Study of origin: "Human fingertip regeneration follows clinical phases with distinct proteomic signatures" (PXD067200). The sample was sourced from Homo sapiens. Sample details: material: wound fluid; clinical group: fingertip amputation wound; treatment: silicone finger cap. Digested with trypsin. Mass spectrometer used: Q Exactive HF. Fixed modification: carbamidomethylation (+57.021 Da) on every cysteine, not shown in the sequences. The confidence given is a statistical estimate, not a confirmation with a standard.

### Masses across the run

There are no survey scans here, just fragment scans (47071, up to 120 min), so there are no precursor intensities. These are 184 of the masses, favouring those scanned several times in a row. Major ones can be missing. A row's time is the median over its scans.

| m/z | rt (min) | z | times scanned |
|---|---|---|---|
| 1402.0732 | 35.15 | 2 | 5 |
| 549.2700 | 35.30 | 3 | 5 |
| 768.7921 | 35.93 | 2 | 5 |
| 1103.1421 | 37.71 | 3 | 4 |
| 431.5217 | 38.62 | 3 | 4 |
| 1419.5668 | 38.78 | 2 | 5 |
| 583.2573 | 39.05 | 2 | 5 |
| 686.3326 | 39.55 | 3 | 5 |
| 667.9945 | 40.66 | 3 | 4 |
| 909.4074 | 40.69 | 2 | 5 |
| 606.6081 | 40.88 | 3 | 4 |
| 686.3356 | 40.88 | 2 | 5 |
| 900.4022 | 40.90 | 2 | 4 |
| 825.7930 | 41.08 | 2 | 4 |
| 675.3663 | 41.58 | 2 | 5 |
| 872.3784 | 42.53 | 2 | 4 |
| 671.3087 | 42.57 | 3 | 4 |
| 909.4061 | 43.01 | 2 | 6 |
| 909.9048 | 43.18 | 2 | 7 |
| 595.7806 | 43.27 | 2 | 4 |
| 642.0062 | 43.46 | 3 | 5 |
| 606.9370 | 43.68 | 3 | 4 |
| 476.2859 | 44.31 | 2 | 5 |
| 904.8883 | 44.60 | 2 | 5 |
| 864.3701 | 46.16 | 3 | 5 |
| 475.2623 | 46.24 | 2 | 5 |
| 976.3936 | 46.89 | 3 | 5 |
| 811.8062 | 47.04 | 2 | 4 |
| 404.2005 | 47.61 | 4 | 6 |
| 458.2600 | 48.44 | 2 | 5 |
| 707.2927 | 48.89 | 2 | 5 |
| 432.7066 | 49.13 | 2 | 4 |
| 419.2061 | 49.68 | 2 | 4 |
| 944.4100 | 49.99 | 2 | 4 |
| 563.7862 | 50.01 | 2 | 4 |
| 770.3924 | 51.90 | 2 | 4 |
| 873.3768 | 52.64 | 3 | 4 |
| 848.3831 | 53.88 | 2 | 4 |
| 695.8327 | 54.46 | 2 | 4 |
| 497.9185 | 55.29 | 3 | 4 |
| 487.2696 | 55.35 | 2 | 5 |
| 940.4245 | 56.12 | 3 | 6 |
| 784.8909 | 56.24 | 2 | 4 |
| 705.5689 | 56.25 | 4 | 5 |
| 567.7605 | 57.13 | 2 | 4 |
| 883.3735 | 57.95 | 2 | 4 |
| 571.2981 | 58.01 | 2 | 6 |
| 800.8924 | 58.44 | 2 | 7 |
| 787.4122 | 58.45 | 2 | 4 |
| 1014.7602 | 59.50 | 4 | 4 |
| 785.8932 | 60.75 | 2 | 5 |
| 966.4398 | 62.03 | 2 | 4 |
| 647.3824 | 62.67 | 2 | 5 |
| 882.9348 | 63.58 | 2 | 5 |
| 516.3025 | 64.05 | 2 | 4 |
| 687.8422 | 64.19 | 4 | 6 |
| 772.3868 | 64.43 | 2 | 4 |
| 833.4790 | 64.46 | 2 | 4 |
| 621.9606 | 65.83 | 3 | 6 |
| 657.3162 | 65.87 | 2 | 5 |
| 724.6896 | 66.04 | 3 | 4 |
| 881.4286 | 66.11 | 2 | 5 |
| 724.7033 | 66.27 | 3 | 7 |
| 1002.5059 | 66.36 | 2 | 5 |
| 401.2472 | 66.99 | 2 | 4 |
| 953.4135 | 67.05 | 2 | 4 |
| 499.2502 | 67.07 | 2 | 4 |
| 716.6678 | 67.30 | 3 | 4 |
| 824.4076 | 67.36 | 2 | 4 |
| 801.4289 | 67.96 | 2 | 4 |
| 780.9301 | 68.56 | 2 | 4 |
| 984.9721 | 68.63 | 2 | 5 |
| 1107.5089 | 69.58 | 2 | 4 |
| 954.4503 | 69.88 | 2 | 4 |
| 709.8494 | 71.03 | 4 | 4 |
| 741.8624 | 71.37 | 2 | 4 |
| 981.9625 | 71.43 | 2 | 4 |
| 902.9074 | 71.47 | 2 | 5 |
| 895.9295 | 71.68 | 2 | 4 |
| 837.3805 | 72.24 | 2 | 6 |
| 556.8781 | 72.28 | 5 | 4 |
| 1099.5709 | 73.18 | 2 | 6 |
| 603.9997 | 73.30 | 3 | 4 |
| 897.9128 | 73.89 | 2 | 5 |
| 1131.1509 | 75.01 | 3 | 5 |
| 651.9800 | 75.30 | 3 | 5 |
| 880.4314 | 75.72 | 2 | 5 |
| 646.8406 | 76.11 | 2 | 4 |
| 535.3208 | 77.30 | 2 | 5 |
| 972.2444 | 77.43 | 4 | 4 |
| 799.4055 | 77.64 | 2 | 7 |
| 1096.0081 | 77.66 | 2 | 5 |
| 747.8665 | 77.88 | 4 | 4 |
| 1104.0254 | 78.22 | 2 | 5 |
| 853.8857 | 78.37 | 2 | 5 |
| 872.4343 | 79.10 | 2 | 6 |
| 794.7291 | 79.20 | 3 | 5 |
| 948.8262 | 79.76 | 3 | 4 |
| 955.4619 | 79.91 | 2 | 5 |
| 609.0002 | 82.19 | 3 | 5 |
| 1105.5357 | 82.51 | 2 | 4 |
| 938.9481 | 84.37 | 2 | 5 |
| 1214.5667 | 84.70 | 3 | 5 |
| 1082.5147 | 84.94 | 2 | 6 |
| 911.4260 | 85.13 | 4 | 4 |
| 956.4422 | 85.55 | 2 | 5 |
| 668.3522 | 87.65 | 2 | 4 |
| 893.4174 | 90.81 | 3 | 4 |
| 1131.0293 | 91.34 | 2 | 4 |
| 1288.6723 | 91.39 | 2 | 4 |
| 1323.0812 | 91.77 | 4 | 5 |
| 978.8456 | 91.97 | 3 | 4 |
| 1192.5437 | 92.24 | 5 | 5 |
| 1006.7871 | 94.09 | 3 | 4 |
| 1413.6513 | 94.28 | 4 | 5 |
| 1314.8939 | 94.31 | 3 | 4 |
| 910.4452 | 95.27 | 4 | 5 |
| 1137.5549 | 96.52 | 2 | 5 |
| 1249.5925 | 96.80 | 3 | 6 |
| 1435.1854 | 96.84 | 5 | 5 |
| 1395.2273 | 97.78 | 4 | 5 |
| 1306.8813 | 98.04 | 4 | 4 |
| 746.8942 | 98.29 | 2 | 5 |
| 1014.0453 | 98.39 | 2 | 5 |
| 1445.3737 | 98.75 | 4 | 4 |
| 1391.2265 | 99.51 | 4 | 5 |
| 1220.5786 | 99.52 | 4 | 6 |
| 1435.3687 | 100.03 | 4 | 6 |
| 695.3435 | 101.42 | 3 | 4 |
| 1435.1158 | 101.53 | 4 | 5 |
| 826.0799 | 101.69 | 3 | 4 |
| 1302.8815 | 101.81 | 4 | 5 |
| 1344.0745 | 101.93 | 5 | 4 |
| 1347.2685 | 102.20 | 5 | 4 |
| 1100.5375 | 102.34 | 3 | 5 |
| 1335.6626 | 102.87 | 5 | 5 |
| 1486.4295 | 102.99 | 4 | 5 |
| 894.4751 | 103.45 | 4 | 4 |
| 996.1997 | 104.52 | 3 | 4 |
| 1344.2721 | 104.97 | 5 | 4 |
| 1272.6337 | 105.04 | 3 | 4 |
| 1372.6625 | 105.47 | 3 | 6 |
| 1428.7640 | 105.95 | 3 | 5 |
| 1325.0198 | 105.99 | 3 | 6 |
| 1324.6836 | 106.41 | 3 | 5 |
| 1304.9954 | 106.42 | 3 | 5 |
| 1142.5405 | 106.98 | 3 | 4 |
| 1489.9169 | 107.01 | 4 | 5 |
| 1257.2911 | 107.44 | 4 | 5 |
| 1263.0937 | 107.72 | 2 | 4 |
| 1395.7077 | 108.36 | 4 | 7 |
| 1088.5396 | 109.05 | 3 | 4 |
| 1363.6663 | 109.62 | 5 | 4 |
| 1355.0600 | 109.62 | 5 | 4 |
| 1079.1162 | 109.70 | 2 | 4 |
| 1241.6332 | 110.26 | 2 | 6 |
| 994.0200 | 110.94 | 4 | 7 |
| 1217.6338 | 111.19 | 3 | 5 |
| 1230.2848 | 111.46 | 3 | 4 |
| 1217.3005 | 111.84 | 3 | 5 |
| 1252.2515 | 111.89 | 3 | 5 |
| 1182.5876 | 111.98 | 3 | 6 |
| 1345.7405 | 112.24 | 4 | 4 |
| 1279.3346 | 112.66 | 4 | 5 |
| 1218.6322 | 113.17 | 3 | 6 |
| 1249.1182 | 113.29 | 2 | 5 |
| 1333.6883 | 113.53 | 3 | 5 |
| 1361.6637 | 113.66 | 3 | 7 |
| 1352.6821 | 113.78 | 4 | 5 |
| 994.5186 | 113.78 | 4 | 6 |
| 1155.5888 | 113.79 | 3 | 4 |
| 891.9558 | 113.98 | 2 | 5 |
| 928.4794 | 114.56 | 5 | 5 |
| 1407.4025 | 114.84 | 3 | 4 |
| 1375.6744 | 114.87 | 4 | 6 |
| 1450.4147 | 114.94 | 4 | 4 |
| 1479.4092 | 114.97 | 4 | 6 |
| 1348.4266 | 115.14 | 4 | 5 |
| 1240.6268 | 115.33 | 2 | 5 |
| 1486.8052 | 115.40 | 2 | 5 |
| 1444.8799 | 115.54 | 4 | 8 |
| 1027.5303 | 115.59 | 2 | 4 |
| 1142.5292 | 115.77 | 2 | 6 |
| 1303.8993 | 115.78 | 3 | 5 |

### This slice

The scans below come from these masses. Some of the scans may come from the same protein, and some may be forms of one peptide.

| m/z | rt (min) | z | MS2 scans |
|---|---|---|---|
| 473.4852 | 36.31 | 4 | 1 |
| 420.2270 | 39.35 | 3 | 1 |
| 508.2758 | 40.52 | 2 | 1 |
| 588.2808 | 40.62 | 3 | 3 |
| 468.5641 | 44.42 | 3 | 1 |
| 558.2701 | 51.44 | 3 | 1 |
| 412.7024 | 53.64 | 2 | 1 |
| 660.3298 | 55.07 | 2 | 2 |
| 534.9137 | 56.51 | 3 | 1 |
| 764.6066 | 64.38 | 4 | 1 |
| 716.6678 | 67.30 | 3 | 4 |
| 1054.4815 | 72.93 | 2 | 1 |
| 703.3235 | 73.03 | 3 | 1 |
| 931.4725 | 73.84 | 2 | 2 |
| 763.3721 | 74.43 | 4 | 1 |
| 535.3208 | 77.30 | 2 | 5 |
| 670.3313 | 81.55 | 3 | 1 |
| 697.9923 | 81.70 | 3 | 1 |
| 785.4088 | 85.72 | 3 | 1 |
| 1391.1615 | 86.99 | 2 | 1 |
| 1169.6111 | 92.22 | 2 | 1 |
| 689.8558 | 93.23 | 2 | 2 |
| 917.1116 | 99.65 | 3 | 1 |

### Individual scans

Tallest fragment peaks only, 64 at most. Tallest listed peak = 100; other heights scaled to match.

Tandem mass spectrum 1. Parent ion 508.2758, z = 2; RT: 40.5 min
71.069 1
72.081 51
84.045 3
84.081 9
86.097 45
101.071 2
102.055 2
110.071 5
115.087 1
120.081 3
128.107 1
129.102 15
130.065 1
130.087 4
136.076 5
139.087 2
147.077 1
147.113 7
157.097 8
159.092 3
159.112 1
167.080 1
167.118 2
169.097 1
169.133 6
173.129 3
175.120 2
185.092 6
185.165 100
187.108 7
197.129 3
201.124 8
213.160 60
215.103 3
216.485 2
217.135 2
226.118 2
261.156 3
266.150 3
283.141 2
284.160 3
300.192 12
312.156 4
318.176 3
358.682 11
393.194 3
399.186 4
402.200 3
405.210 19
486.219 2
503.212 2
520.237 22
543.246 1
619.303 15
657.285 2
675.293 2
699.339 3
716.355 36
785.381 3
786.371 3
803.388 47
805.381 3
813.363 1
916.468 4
Putative IDs:
* VLSPVDSGNK - secure
Peak annotations:
a2 185.165
b2 213.160
Imm-V 72.081
y8 803.388
Imm-L/I 86.097
y7 716.355
y5 520.237
y4 405.210
y6 619.303
y1-H2O 129.102
b3 300.192
y7++ 358.682
Imm-K-NH3 84.081
internal-SP-CO 157.097
internal-LS 201.124
internal-VD-CO 187.108
y1 147.113
internal-PV-CO 169.133
internal-SP 185.092
y9 916.468
internal-SPVD 399.186
internal-PVD 312.156
y1-NH3 130.087
internal-PV 197.129
y8-H2O 785.381
internal-LS-CO 173.129
y8++ 402.200
y8-H2O++ 393.194
y2 261.156
y8-NH3 786.371
y3 318.176
internal-VD 215.103
internal-SPV-H2O 266.150
internal-SPV 284.160
y5-NH3 503.212
internal-SP-H2O 167.080

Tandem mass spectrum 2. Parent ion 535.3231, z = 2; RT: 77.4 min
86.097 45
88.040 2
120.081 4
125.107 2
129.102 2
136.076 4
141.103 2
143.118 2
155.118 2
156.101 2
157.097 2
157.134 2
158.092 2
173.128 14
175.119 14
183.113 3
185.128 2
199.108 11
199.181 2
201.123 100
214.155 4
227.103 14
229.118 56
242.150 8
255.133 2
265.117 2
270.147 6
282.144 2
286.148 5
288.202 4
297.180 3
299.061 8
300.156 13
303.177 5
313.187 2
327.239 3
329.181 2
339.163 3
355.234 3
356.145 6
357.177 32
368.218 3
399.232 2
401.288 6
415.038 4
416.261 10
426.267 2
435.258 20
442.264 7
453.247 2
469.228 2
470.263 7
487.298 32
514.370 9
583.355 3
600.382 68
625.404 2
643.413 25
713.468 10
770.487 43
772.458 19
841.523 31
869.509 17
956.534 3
Putative IDs:
* DLAGIIAIQR - secure
Peak annotations:
a2 201.123
y5 600.382
b2 229.118
Imm-L/I 86.097
y7 770.487
y4 487.298
b4 357.177
y8 841.523
y1 175.119
b3 300.156
y3 416.261
y6 713.468
internal-IQ 242.150
b5 470.263
a5 442.264
y2-NH3 286.148
y2 303.177
internal-IQ-CO 214.155
internal-LAGI 355.234
b4-H2O 339.163
y3-NH3 399.232
internal-AIQ 313.187
a1 88.040
a4 329.181
y1-NH3 158.092
internal-LA-CO 157.134
internal-IAIQ 426.267
internal-LA 185.128
b3-H2O 282.144
Further peaks fit a co-eluting peptide: LSPEELLLR (2+, m/z 535.32): y2 288.202, y3 401.288, y4 514.370, y5 643.413, y6 772.458, y7 869.509, y8 956.534

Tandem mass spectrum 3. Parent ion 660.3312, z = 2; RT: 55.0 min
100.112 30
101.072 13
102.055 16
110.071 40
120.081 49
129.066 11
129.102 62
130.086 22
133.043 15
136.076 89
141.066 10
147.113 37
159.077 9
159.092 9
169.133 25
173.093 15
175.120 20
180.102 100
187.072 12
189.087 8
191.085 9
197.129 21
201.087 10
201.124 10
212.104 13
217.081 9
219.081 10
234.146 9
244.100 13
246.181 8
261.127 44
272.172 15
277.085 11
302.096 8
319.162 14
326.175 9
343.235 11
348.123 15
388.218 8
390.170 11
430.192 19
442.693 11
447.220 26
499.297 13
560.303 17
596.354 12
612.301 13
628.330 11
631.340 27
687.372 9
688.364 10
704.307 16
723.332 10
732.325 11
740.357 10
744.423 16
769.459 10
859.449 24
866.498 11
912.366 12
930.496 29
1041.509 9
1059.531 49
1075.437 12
Putative IDs:
* LM(+15.99)EADIAIQGDK - secure
Peak annotations:
y1-H2O 129.102
y10 1059.531
b2 261.127
y1 147.113
y9 930.496
y6 631.340
y4 447.220
y8 859.449
y1-NH3 130.086
b2-CH4SO 197.129
y4-NH3 430.192
y5 560.303
Imm-E 102.055
y7 744.423
internal-M(+15.99)EA 348.123
y3 319.162
Imm-Q 101.072
b3 390.170
p-CH4SO++ 628.330

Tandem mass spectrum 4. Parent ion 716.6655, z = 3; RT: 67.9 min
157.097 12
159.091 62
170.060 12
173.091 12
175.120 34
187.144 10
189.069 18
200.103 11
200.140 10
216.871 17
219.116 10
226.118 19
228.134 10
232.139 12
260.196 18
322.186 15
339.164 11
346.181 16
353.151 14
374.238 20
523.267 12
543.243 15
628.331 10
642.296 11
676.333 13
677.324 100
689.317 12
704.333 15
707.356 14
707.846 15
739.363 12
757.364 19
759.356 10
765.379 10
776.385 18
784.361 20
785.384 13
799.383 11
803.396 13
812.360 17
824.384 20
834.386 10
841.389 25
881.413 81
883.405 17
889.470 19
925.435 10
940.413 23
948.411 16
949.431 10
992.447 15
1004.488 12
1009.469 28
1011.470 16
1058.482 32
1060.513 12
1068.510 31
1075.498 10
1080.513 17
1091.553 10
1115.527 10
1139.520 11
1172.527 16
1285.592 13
Putative IDs:
* GVM(+15.99)EHLEQQAQGFPEEFR - secure
Peak annotations:
y5 677.324
y7 881.413
y1 175.120
y8 1009.469
b8 940.413
y6 824.384
a7 784.361
y3++ 226.118
b7 812.360
y9 1080.513
y8-NH3 992.447
y2 322.186
b2 157.097
y5++ 339.164
b10 1139.520

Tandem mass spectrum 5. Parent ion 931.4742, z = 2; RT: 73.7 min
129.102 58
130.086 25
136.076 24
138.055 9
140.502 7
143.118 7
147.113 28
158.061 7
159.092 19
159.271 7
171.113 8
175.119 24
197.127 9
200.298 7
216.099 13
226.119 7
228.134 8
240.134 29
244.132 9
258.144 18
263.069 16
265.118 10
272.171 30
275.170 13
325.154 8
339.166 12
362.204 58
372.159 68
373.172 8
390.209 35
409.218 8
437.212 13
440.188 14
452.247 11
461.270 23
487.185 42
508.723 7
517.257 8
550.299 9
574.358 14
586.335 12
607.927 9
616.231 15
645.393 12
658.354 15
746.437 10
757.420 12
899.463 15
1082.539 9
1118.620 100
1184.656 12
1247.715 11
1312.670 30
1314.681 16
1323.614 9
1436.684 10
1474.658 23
Putative IDs:
* (-17.03)-QLM(+15.99)DEKPQFTALVSQK - secure
Peak annotations:
y10 1118.620
b3 372.159
y1-H2O 129.102
y3 362.204
b4 487.185
y1 147.113
y1-NH3 130.086
y4 461.270
y2-NH3 258.144
internal-M(+15.99)D 263.069
internal-PQFTAL 658.354
b5 616.231
y5 574.358
y2 275.170
internal-SQ 216.099
y6 645.393
y7 746.437
a2 197.127
internal-DEK 373.172
internal-PQ 226.119

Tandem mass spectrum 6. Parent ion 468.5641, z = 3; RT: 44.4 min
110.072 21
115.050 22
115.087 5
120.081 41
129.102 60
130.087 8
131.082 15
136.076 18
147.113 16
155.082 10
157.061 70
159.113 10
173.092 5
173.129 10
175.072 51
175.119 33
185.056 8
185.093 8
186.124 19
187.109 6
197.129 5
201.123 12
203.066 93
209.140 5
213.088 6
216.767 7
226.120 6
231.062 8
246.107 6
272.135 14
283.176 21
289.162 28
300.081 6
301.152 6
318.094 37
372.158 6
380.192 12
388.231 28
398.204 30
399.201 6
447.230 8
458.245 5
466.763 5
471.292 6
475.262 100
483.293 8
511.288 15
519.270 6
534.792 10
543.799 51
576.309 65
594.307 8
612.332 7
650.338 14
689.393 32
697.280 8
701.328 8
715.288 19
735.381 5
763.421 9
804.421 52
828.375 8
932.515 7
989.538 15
Putative IDs:
* SDDPGKDLTSVNR - secure
Peak annotations:
y4 475.262
b2 203.066
y5 576.309
y7 804.421
a2 175.072
y10++ 543.799
b3 318.094
y1 175.119
y6 689.393
internal-DPGK 398.204
y3 388.231
y2 289.162
internal-PGK 283.176
internal-GK 186.124
b7 715.288
y9 989.538
internal-PGKDL 511.288
y2-NH3 272.135
y10-H2O++ 534.792
internal-PG 155.082
internal-SV-CO 159.113
b2-H2O 185.056
internal-DP-CO 185.093
b8 828.375
b7-H2O 697.280
internal-DD 231.062
y8 932.515
internal-PGKDLT 612.332
internal-GKD 301.152
b3-H2O 300.081
internal-DP 213.088
internal-SV 187.109
y8++ 466.763

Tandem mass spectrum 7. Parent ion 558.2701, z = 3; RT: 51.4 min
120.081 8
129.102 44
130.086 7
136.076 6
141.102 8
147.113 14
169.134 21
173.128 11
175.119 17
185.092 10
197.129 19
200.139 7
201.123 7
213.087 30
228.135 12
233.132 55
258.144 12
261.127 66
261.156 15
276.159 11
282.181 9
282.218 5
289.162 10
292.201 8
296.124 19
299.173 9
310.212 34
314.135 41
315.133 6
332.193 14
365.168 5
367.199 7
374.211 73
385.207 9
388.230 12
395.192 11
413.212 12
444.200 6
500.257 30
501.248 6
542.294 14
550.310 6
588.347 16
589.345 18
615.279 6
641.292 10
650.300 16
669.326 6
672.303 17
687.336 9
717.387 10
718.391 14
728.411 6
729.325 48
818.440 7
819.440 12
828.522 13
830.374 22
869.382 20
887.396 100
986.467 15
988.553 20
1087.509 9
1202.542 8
Putative IDs:
* LDKACEP(+15.99)GVDYVYK - outside chance
Peak annotations:
b8 887.396
y1-H2O 129.102
b7 830.374
b8-H2O 869.382
b9 986.467
y1 147.113
y7-H2O++ 413.212
y5 687.336
a2 201.123
y1-NH3 130.086
Imm-Y 136.076
b8++ 444.200
y5-H2O 669.326

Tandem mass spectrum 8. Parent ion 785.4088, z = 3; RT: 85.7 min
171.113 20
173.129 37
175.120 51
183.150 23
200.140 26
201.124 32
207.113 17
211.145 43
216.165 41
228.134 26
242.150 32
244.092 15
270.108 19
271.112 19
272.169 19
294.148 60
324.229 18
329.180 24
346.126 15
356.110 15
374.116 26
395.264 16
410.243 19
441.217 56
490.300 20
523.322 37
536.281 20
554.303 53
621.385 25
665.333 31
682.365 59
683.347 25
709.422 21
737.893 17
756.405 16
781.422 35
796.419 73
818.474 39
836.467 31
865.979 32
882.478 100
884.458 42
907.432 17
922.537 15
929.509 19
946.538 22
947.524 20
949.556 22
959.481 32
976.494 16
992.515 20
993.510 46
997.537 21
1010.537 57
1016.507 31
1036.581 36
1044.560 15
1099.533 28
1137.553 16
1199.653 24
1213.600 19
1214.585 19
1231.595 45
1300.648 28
Putative IDs:
* LPLAQSADYGTNLQTVQLFM(+15.99)K - secure
Peak annotations:
y7 882.478
b8 796.419
y2 294.148
y5 682.365
y8 1010.537
y3 441.217
y4 554.303
y8-NH3 993.510
b12 1231.595
b2 211.145
y7-CH4SO 818.474
b5 523.322
internal-TV-CO 173.129
y6 781.422
b9 959.481
internal-LQ 242.150
internal-TV 201.124
y5-NH3 665.333
b10 1016.507
b11-H2O 1099.533
internal-NL-CO 200.140
internal-NL 228.134
internal-TNL 329.180
a2 183.150
y8-CH4SO 946.538
y4-CH4SO 490.300
y8-H2O 992.515
internal-PLAQ 410.243
b12-H2O 1213.600
b12-NH3 1214.585
b3 324.229
y16-H2O++ 907.432
b4 395.264

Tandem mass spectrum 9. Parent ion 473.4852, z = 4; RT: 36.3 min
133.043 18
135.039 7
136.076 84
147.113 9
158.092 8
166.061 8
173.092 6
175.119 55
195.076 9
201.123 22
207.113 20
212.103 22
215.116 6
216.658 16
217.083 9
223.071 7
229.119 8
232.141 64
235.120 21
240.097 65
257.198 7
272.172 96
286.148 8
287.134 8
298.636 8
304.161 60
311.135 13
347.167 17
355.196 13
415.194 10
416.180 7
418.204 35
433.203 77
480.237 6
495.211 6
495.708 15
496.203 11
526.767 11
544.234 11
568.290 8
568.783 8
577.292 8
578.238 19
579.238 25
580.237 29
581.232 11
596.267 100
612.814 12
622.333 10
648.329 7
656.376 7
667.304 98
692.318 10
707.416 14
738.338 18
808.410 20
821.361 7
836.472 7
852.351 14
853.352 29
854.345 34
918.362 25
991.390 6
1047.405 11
Putative IDs:
* KKHEAIETDTAAYEER - secure
Peak annotations:
y4 596.267
y5 667.304
Imm-Y 136.076
y3 433.203
y2 304.161
y1 175.119
y4-NH3 579.238
y6 738.338
b6 707.416
b11++ 612.814
b9++ 526.767
y3-H2O 415.194
internal-TD 217.083
y4++ 298.636
y1-NH3 158.092
b10++ 577.292
b10-H2O++ 568.290
y2-H2O 286.148
y2-NH3 287.134
b10-NH3++ 568.783
b12++ 648.329
b7 836.472
y3-NH3 416.180
b2 257.198
internal-TA 173.092

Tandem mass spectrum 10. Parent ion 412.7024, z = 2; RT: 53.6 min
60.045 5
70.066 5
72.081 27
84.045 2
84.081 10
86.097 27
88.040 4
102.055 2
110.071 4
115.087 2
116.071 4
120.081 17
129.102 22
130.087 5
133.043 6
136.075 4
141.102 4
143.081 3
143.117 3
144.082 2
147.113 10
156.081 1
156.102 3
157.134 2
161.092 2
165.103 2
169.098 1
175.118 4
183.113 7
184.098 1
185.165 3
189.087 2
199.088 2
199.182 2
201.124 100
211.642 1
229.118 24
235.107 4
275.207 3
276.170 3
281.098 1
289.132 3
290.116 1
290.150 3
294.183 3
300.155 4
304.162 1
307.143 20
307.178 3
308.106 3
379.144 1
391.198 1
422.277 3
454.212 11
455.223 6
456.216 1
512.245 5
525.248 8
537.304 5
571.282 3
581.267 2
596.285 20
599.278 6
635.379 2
Putative IDs:
* DLAAFCK - secure
Peak annotations:
a2 201.124
Imm-L/I 86.097
b2 229.118
y1-H2O 129.102
y5 596.285
y2 307.143
Imm-F 120.081
y3 454.212
y1 147.113
Imm-K-NH3 84.081
y4 525.248
Imm-C(cam) 133.043
y1-NH3 130.087
a1 88.040
b3 300.155
internal-AAF 290.150
internal-AA 143.081
internal-FC 308.106
y2-H2O 289.132
internal-AA-CO 115.087
internal-AFC 379.144
y2-NH3 290.116

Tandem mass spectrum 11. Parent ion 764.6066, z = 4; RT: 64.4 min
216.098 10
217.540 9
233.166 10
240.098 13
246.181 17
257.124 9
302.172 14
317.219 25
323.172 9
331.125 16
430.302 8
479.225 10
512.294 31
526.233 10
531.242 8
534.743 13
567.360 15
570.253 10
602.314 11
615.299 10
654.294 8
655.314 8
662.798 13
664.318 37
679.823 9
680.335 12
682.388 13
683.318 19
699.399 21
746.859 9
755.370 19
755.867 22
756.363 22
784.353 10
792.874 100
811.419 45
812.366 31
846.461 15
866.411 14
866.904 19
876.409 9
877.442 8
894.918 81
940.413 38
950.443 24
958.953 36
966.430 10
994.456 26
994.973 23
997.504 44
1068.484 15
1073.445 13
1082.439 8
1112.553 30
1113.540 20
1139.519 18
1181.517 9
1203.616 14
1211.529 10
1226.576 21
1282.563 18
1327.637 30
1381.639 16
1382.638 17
Compared with scan 4, this peptide measures about 907.42 Da heavier. The peaks in common include scan 4's b7, b8 and b10. Shifted by that mass, divided by the ion's charge: scan 4's y3++ to 679.823 (y11++ here), y5++ to 792.874 (y13++ here).
Putative IDs:
* GVM(+15.99)EHLEQQAQGFPEEFRDSPDVTHR - probable
Peak annotations:
y13++ 792.874
y15++ 894.918
y7 811.419
b8 940.413
y16++ 958.953
b7 812.366
y4 512.294
y17++ 994.456
y16-NH3++ 950.443
y19-H2O++ 1113.540
b6 683.318
b10 1139.519
b9 1068.484
y14++ 866.411
b9++ 534.743
b12++ 662.798
b10++ 570.253
y10++ 615.299
b9-NH3++ 526.233
y13-NH3++ 784.353
internal-QQ 257.124
y11++ 679.823
b12-NH3++ 654.294

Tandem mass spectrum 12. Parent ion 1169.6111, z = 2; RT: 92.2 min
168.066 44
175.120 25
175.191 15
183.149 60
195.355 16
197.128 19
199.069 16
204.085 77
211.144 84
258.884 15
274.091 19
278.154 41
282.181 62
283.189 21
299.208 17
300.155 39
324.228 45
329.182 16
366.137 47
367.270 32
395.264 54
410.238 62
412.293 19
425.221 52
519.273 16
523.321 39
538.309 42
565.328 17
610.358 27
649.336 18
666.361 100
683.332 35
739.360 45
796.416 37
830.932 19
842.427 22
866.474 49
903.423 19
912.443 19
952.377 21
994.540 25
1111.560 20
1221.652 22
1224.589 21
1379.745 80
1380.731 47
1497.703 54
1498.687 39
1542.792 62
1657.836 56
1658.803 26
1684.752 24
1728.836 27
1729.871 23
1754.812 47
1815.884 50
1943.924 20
Relative to scan 8, the neutral mass is about 16.00 Da lighter. The peaks in common include scan 8's b2, b3, b4, b5 and b8. Moved by the same mass: that scan's y2 to 278.154, y3 to 425.221, y4 to 538.309, y5 to 666.361, y7 to 866.474.
Putative IDs:
* LPLAQSADYGTNLQTVQLFMK - secure
Peak annotations:
y5 666.361
b2 211.144
y12 1379.745
internal-PLAQ 410.238
y13 1542.792
internal-PLA 282.181
a2 183.149
y14 1657.836
b4 395.264
y3 425.221
y16 1815.884
y7 866.474
b3 324.228
y4 538.309
y2 278.154
b5 523.321
b8 796.416
a4 367.270
b6 610.358
y15 1728.836
y8 994.540
y10 1221.652
y17 1943.924
y5-NH3 649.336
internal-TNL 329.182

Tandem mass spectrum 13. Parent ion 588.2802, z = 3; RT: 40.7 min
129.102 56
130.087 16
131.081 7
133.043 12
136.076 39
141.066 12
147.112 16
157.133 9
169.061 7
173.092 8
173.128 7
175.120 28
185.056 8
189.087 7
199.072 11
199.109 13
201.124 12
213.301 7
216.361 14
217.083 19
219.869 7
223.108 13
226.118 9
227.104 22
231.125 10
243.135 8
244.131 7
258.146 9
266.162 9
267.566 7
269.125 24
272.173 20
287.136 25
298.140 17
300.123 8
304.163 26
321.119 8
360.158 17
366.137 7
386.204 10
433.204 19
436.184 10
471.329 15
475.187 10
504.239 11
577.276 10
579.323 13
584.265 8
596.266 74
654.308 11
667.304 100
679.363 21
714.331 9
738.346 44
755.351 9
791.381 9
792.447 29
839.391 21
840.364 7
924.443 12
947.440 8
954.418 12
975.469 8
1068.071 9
Against scan 9, this peptide measures about 128.09 Da lighter. Recurring here: that scan's y1, y2, y3, y4, y5 and y6. Shifted by that mass: that scan's b6 to 579.323 (b5 here).
Putative IDs:
* KHEAIETDTAAYEER - secure
Peak annotations:
y5 667.304
y4 596.266
y6 738.346
Imm-Y 136.076
y1 175.120
y2 304.163
y2-NH3 287.136
y7 839.391
internal-TD 217.083
y3 433.204
b5 579.323
b8 924.443
y8 954.418
b9-H2O++ 504.239
internal-TD-H2O 199.072
internal-TAA-H2O 226.118
b2 266.162
internal-IE 243.135
internal-TA 173.092
internal-TAA 244.131
internal-TD-CO 189.087

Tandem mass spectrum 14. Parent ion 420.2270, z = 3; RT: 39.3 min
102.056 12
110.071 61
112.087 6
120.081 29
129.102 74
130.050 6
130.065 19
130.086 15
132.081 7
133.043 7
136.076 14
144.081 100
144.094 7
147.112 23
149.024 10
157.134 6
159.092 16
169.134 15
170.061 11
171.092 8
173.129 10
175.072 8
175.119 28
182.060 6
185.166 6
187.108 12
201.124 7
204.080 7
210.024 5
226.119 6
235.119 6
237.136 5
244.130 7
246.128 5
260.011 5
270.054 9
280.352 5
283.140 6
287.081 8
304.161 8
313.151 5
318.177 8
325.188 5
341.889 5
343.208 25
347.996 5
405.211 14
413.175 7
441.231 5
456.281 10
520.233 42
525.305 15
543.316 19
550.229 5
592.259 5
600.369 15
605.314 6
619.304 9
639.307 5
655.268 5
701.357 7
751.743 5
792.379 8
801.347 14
Against scan 1, the neutral mass is about 243.12 Da heavier. Recurring here: scan 1's y1, y3, y4, y5 and y6. Shifted by that mass: scan 1's b2 to 456.281 (b4 here), b3 to 543.316 (b5 here).
Putative IDs:
* DKVLSPVDSGNK - secure
Peak annotations:
y1-H2O 129.102
y5 520.233
y1 147.112
b5 543.316
y1-NH3 130.086
b5-H2O 525.305
y4 405.211
b4 456.281
y6 619.304
y3 318.177
b2 244.130
b2-H2O 226.119
b3-H2O 325.188

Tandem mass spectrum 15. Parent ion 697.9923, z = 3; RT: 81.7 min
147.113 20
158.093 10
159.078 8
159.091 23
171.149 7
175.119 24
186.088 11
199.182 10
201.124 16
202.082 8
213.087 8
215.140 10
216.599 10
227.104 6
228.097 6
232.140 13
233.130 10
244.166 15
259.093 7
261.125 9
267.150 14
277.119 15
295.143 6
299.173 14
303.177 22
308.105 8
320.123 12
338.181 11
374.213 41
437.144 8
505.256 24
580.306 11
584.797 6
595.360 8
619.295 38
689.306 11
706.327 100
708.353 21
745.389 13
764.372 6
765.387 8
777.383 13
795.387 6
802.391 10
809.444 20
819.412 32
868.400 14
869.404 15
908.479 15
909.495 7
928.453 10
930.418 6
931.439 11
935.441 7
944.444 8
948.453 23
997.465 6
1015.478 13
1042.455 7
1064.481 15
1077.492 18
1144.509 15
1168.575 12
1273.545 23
Putative IDs:
* ISHLEQCFEELSNMAAGR - secure
Peak annotations:
y7 706.327
y4 374.213
y6 619.295
y8 819.412
y1 175.119
y5 505.256
y9 948.453
b10 1273.545
y3 303.177
y10 1077.492
b2 201.124
b9 1144.509
internal-FE 277.119
b7 868.400
y2 232.140
b8 1015.478
y7-NH3 689.306
b3 338.181
y9-NH3 931.439
b5 580.306
y8-NH3 802.391
y1-NH3 158.093
internal-SN 202.082
internal-CF 308.105
internal-EE 259.093
b8-H2O 997.465

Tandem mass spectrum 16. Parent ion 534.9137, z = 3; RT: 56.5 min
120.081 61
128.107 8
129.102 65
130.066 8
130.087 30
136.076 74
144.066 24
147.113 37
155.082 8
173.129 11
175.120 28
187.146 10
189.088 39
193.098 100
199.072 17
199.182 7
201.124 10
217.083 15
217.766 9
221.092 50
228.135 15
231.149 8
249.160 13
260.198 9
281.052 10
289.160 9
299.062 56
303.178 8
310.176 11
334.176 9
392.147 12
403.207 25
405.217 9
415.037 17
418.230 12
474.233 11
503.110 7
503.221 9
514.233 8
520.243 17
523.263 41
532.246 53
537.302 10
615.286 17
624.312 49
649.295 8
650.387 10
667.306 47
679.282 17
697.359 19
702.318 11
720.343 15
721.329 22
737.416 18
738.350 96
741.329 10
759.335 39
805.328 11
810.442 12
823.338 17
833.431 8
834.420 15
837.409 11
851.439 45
Putative IDs:
* KFEDFLGSM(+15.99)ENNR - secure
Peak annotations:
Imm-F 120.081
y4 532.246
b5 667.306
y7-CH4SO 759.335
y1 175.120
y3 403.207
b4 520.243
y7 823.338
y5-CH4SO 615.286
y5 679.282
internal-FED 392.147
y6-CH4SO 702.318
b7 837.409
y7-H2O 805.328
y2 289.160
b4-NH3 503.221
b3 405.217
b5-H2O 649.295
y4-H2O 514.233

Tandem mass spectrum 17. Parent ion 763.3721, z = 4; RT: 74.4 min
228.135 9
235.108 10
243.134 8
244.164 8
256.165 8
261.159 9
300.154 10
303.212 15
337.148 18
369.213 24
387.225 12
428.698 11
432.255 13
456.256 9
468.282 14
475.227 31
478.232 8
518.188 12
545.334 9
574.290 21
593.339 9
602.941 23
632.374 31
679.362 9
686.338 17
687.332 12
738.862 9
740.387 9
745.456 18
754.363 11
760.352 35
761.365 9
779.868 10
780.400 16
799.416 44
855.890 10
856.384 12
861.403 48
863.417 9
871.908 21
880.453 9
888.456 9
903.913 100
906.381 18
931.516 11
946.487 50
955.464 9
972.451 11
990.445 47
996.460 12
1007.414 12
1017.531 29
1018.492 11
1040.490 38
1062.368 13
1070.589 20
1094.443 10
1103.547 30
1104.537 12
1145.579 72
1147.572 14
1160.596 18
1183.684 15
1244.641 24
Putative IDs:
* KEELGELFAQVPSM(+15.99)GEEGGDADLSIEKR - secure
Peak annotations:
y17++ 903.913
b10 1145.579
b8 946.487
b7 799.416
y5 632.374
y10 1103.547
b9 1017.531
b11 1244.641
y17+++ 602.941
y17-CH4SO++ 871.908
y6 745.456
y11 1160.596
b6 686.338
y2 303.212
y3 432.255
internal-PSM(+15.99)GE 518.188
y8 931.516
b14-NH3++ 779.868
internal-ELG 300.154
internal-QV 228.135
internal-LF 261.159
y4 545.334
internal-EL 243.134

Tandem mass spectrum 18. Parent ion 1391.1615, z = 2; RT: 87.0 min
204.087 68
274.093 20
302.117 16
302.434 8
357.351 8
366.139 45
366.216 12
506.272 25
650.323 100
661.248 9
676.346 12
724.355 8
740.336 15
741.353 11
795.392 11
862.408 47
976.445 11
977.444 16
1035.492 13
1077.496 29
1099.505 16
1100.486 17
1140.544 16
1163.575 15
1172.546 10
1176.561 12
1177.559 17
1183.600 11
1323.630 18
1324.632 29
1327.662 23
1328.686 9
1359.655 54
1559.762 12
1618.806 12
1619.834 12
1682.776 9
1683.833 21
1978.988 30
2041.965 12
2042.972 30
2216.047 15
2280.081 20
Putative IDs:
* YFKPGM(+15.99)PFDLM(+15.99)VFVTNPDGSPAYR - probable
Peak annotations:
y6 650.323
y8 862.408
y10 1077.496
y4 506.272
y12 1323.630
y11 iso1 1177.559
internal-PGM(+15.99) 302.117
b6 740.336
b9-CH4SO 1035.492
y11 1176.561
y18 2041.965
b6-CH4SO 676.346
y9 976.445

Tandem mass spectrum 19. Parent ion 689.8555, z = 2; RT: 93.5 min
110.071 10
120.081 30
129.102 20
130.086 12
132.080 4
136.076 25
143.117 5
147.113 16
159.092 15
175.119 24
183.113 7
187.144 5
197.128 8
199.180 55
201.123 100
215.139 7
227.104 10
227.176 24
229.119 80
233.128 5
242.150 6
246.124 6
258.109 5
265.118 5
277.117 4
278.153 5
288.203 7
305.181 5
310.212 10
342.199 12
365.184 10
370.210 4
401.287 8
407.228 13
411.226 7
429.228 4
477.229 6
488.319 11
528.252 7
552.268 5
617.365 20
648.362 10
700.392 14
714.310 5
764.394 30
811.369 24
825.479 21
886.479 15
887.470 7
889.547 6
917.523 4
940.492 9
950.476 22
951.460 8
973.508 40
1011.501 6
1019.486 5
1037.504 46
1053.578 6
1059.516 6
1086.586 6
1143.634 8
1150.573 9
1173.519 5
Putative IDs:
* DLLSWM(+15.99)ESIIR - secure
Peak annotations:
a2 201.123
b2 229.119
internal-LL-CO 199.180
y8 1037.504
y8-CH4SO 973.508
y6 764.394
internal-LL 227.176
y1 175.119
y7 950.476
y5 617.365
Imm-W 159.092
y7-CH4SO 886.479
b3 342.199
y4 488.319
y9 1150.573
y3 401.287
b4-H2O 411.226
y2 288.203
y8-H2O 1019.486
b4 429.228

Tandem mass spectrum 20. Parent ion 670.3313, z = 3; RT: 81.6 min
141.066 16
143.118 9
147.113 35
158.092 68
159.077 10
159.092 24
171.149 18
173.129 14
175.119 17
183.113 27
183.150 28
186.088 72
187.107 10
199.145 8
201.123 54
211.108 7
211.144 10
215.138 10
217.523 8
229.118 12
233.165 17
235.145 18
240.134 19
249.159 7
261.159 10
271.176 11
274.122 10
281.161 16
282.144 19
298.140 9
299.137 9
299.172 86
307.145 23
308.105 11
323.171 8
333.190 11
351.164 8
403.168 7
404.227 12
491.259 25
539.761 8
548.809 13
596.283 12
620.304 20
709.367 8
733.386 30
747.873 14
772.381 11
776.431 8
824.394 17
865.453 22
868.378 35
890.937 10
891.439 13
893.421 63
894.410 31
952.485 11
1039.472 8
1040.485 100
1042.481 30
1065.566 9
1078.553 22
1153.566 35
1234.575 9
Against scan 10, this peptide measures about 1184.58 Da heavier. Recurring here: that scan's y1, y2 and y5.
Putative IDs:
* EVSAQWDQLKDLAAFCK - secure
Peak annotations:
a2 201.123
y1 147.113
Imm-W 159.092
y2 307.145
y7 824.394
y12++ 747.873
y15++ iso1 891.439
b2 229.118
y5 596.283
y8 952.485
y15++ 890.937
y9 1065.566
b3-H2O 298.140
b9-H2O 1039.472
y6 709.367
b2-H2O 211.108
Further peaks fit a co-eluting peptide: NALFCLESAWK (2+, m/z 669.83): b2 186.088, b3 299.172, y2 333.190, y3 404.227, y4 491.259, y5 620.304, y6 733.386, y7 893.421, y8 1040.485, y9 1153.566

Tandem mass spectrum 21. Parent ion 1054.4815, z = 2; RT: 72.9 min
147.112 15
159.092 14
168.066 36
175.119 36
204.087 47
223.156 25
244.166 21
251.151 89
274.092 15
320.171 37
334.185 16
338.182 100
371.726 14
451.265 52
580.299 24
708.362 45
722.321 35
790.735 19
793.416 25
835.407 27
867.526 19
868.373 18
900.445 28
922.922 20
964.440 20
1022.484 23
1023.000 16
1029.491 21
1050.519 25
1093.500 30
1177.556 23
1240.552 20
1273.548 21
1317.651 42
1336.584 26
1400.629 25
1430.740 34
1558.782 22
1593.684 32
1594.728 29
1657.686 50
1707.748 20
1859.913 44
Against scan 15, this peptide measures about 15.99 Da heavier. Shared peaks include scan 15's b3, b5, b10 and y1. Shifted by that mass: scan 15's y7 to 722.321, y8 to 835.407, y9 to 964.440, y10 to 1093.500.
Putative IDs:
* ISHLEQCFEELSNM(+15.99)AAGR - secure
Peak annotations:
b3 338.182
b4 451.265
y14 1657.686
b6 708.362
b3-H2O 320.171
y1 175.119
y7 722.321
y14-CH4SO 1593.684
y10 1093.500
y9-CH4SO 900.445
y8 835.407
y12-CH4SO 1336.584
b5 580.299
p-CH4SO++ 1022.484
y10-CH4SO 1029.491
b10 1273.548
y9 964.440
y11 1240.552

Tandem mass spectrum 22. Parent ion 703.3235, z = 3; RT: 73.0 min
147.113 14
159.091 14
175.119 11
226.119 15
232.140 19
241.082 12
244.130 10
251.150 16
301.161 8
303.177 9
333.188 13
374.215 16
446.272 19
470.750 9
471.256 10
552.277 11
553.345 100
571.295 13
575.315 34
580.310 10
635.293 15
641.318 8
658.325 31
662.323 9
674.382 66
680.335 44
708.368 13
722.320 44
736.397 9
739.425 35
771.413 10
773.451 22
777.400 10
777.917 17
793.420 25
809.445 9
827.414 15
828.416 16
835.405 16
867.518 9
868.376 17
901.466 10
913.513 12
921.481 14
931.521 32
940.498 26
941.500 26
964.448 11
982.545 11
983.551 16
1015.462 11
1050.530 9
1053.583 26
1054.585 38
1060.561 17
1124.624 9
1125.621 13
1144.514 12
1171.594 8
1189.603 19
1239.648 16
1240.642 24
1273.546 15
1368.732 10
The same neutral mass as scan 21, in a different charge state and at about the same time. Shared peaks include that scan's b5, b6, b10, y1, y7, y8 and y9.
Putative IDs:
* ISHLEQCFEELSNM(+15.99)AAGR - secure
Peak annotations:
y7 722.320
y7-CH4SO 658.325
y2 232.140
y4 374.215
y8 835.405
y6 635.293
b10 1273.546
b6 708.368
y6-CH4SO 571.295
b9 1144.514
y9 964.448
b8 1015.462
y1 175.119
y8-CH4SO 771.413
b5 580.310
y3 303.177
Further peaks fit a co-eluting peptide: LHTEAQIQEEGTVVELTGR (3+, m/z 704.03): b2 251.150, y3 333.188, y4 446.272, b5 552.277, y5 575.315, y6 674.382, b6 680.335, y7 773.451, b7 793.420, b8 921.481, y9 931.521, y10 1060.561, y11 1189.603

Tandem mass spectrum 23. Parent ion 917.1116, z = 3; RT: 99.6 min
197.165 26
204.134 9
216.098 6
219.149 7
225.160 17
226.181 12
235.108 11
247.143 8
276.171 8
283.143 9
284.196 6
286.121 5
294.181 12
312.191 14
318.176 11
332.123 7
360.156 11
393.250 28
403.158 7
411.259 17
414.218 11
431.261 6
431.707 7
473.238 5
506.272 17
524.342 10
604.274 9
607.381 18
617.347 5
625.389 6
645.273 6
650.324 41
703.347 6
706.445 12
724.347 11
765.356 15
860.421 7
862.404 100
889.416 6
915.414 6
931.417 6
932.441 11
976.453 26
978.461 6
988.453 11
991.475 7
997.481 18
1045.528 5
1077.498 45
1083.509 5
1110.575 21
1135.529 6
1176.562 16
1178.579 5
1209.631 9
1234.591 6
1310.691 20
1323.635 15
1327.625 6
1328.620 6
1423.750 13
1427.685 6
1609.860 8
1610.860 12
Relative to scan 18, this peptide measures about 32.00 Da lighter. Shared peaks include scan 18's y4, y6, y8, y9, y10, y11 and y12.
Putative IDs:
* YFKPGMPFDLMVFVTNPDGSPAYR - probable
Peak annotations:
y8 862.404
y10 1077.498
y6 650.324
y9 976.453
y4 506.272
y11 1176.562
y7 765.356
y12 1323.635
internal-PFD 360.156
b6 724.347
internal-KPGM 414.218
a2 283.143
y8++ 431.707
b11 iso1 1328.620
y13-NH3++ 703.347
b11 1327.625
internal-PGMPFD 645.273
internal-PFDL 473.238
internal-PGM 286.121
b9 1083.509
b10-H2O 1178.579

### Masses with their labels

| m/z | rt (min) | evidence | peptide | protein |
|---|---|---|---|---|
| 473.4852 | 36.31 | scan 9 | KKHEAIETDTAAYEER | SPTB |
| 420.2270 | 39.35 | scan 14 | DKVLSPVDSGNK | SPTB |
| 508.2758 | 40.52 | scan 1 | VLSPVDSGNK | SPTB |
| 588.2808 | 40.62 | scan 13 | KHEAIETDTAAYEER | SPTB |
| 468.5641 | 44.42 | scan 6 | SDDPGKDLTSVNR | SPTB |
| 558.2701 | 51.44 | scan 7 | LDKACEP(+15.99)GVDYVYK (only a guess) | C3, if the peptide is right |
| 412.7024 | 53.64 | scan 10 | DLAAFCK | SPTB |
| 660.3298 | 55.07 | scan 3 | LM(+15.99)EADIAIQGDK | SPTB |
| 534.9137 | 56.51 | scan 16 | KFEDFLGSM(+15.99)ENNR | SPTB |
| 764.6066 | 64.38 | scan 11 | GVM(+15.99)EHLEQQAQGFPEEFRDSPDVTHR | SPTB |
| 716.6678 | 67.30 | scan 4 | GVM(+15.99)EHLEQQAQGFPEEFR | SPTB |
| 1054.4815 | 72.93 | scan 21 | ISHLEQCFEELSNM(+15.99)AAGR | SPTB |
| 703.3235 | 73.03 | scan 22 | ISHLEQCFEELSNM(+15.99)AAGR | SPTB |
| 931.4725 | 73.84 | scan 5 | (-17.03)-QLM(+15.99)DEKPQFTALVSQK | SPTB |
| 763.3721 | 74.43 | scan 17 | KEELGELFAQVPSM(+15.99)GEEGGDADLSIEKR | SPTB |
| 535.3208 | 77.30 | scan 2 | DLAGIIAIQR | SPTB |
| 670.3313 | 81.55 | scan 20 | EVSAQWDQLKDLAAFCK | SPTB |
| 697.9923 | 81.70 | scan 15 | ISHLEQCFEELSNMAAGR | SPTB |
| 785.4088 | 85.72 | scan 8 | LPLAQSADYGTNLQTVQLFM(+15.99)K | SPTB |
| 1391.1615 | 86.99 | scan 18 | YFKPGM(+15.99)PFDLM(+15.99)VFVTNPDGSPAYR | C3 |
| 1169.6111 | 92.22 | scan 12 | LPLAQSADYGTNLQTVQLFMK | SPTB |
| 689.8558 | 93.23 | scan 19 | DLLSWM(+15.99)ESIIR | SPTB |
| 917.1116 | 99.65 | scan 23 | YFKPGMPFDLMVFVTNPDGSPAYR | C3 |

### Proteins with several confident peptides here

- Scans 1, 2, 3, 4, 5, 6, 8, 9, 10, 11, 12, 13, 14, 15, 16, 17, 19, 20, 21 and 22: 17 peptides of Spectrin beta chain, erythrocytic (SPTB, P11277). These scans cover residues 462-477, 572-583, 612-629, 720-736, 797-822, 986-995, 1209-1233, 1338-1353, 1404-1416, 1432-1459, 1498-1518 and 1914-1924 of its 2137 residues.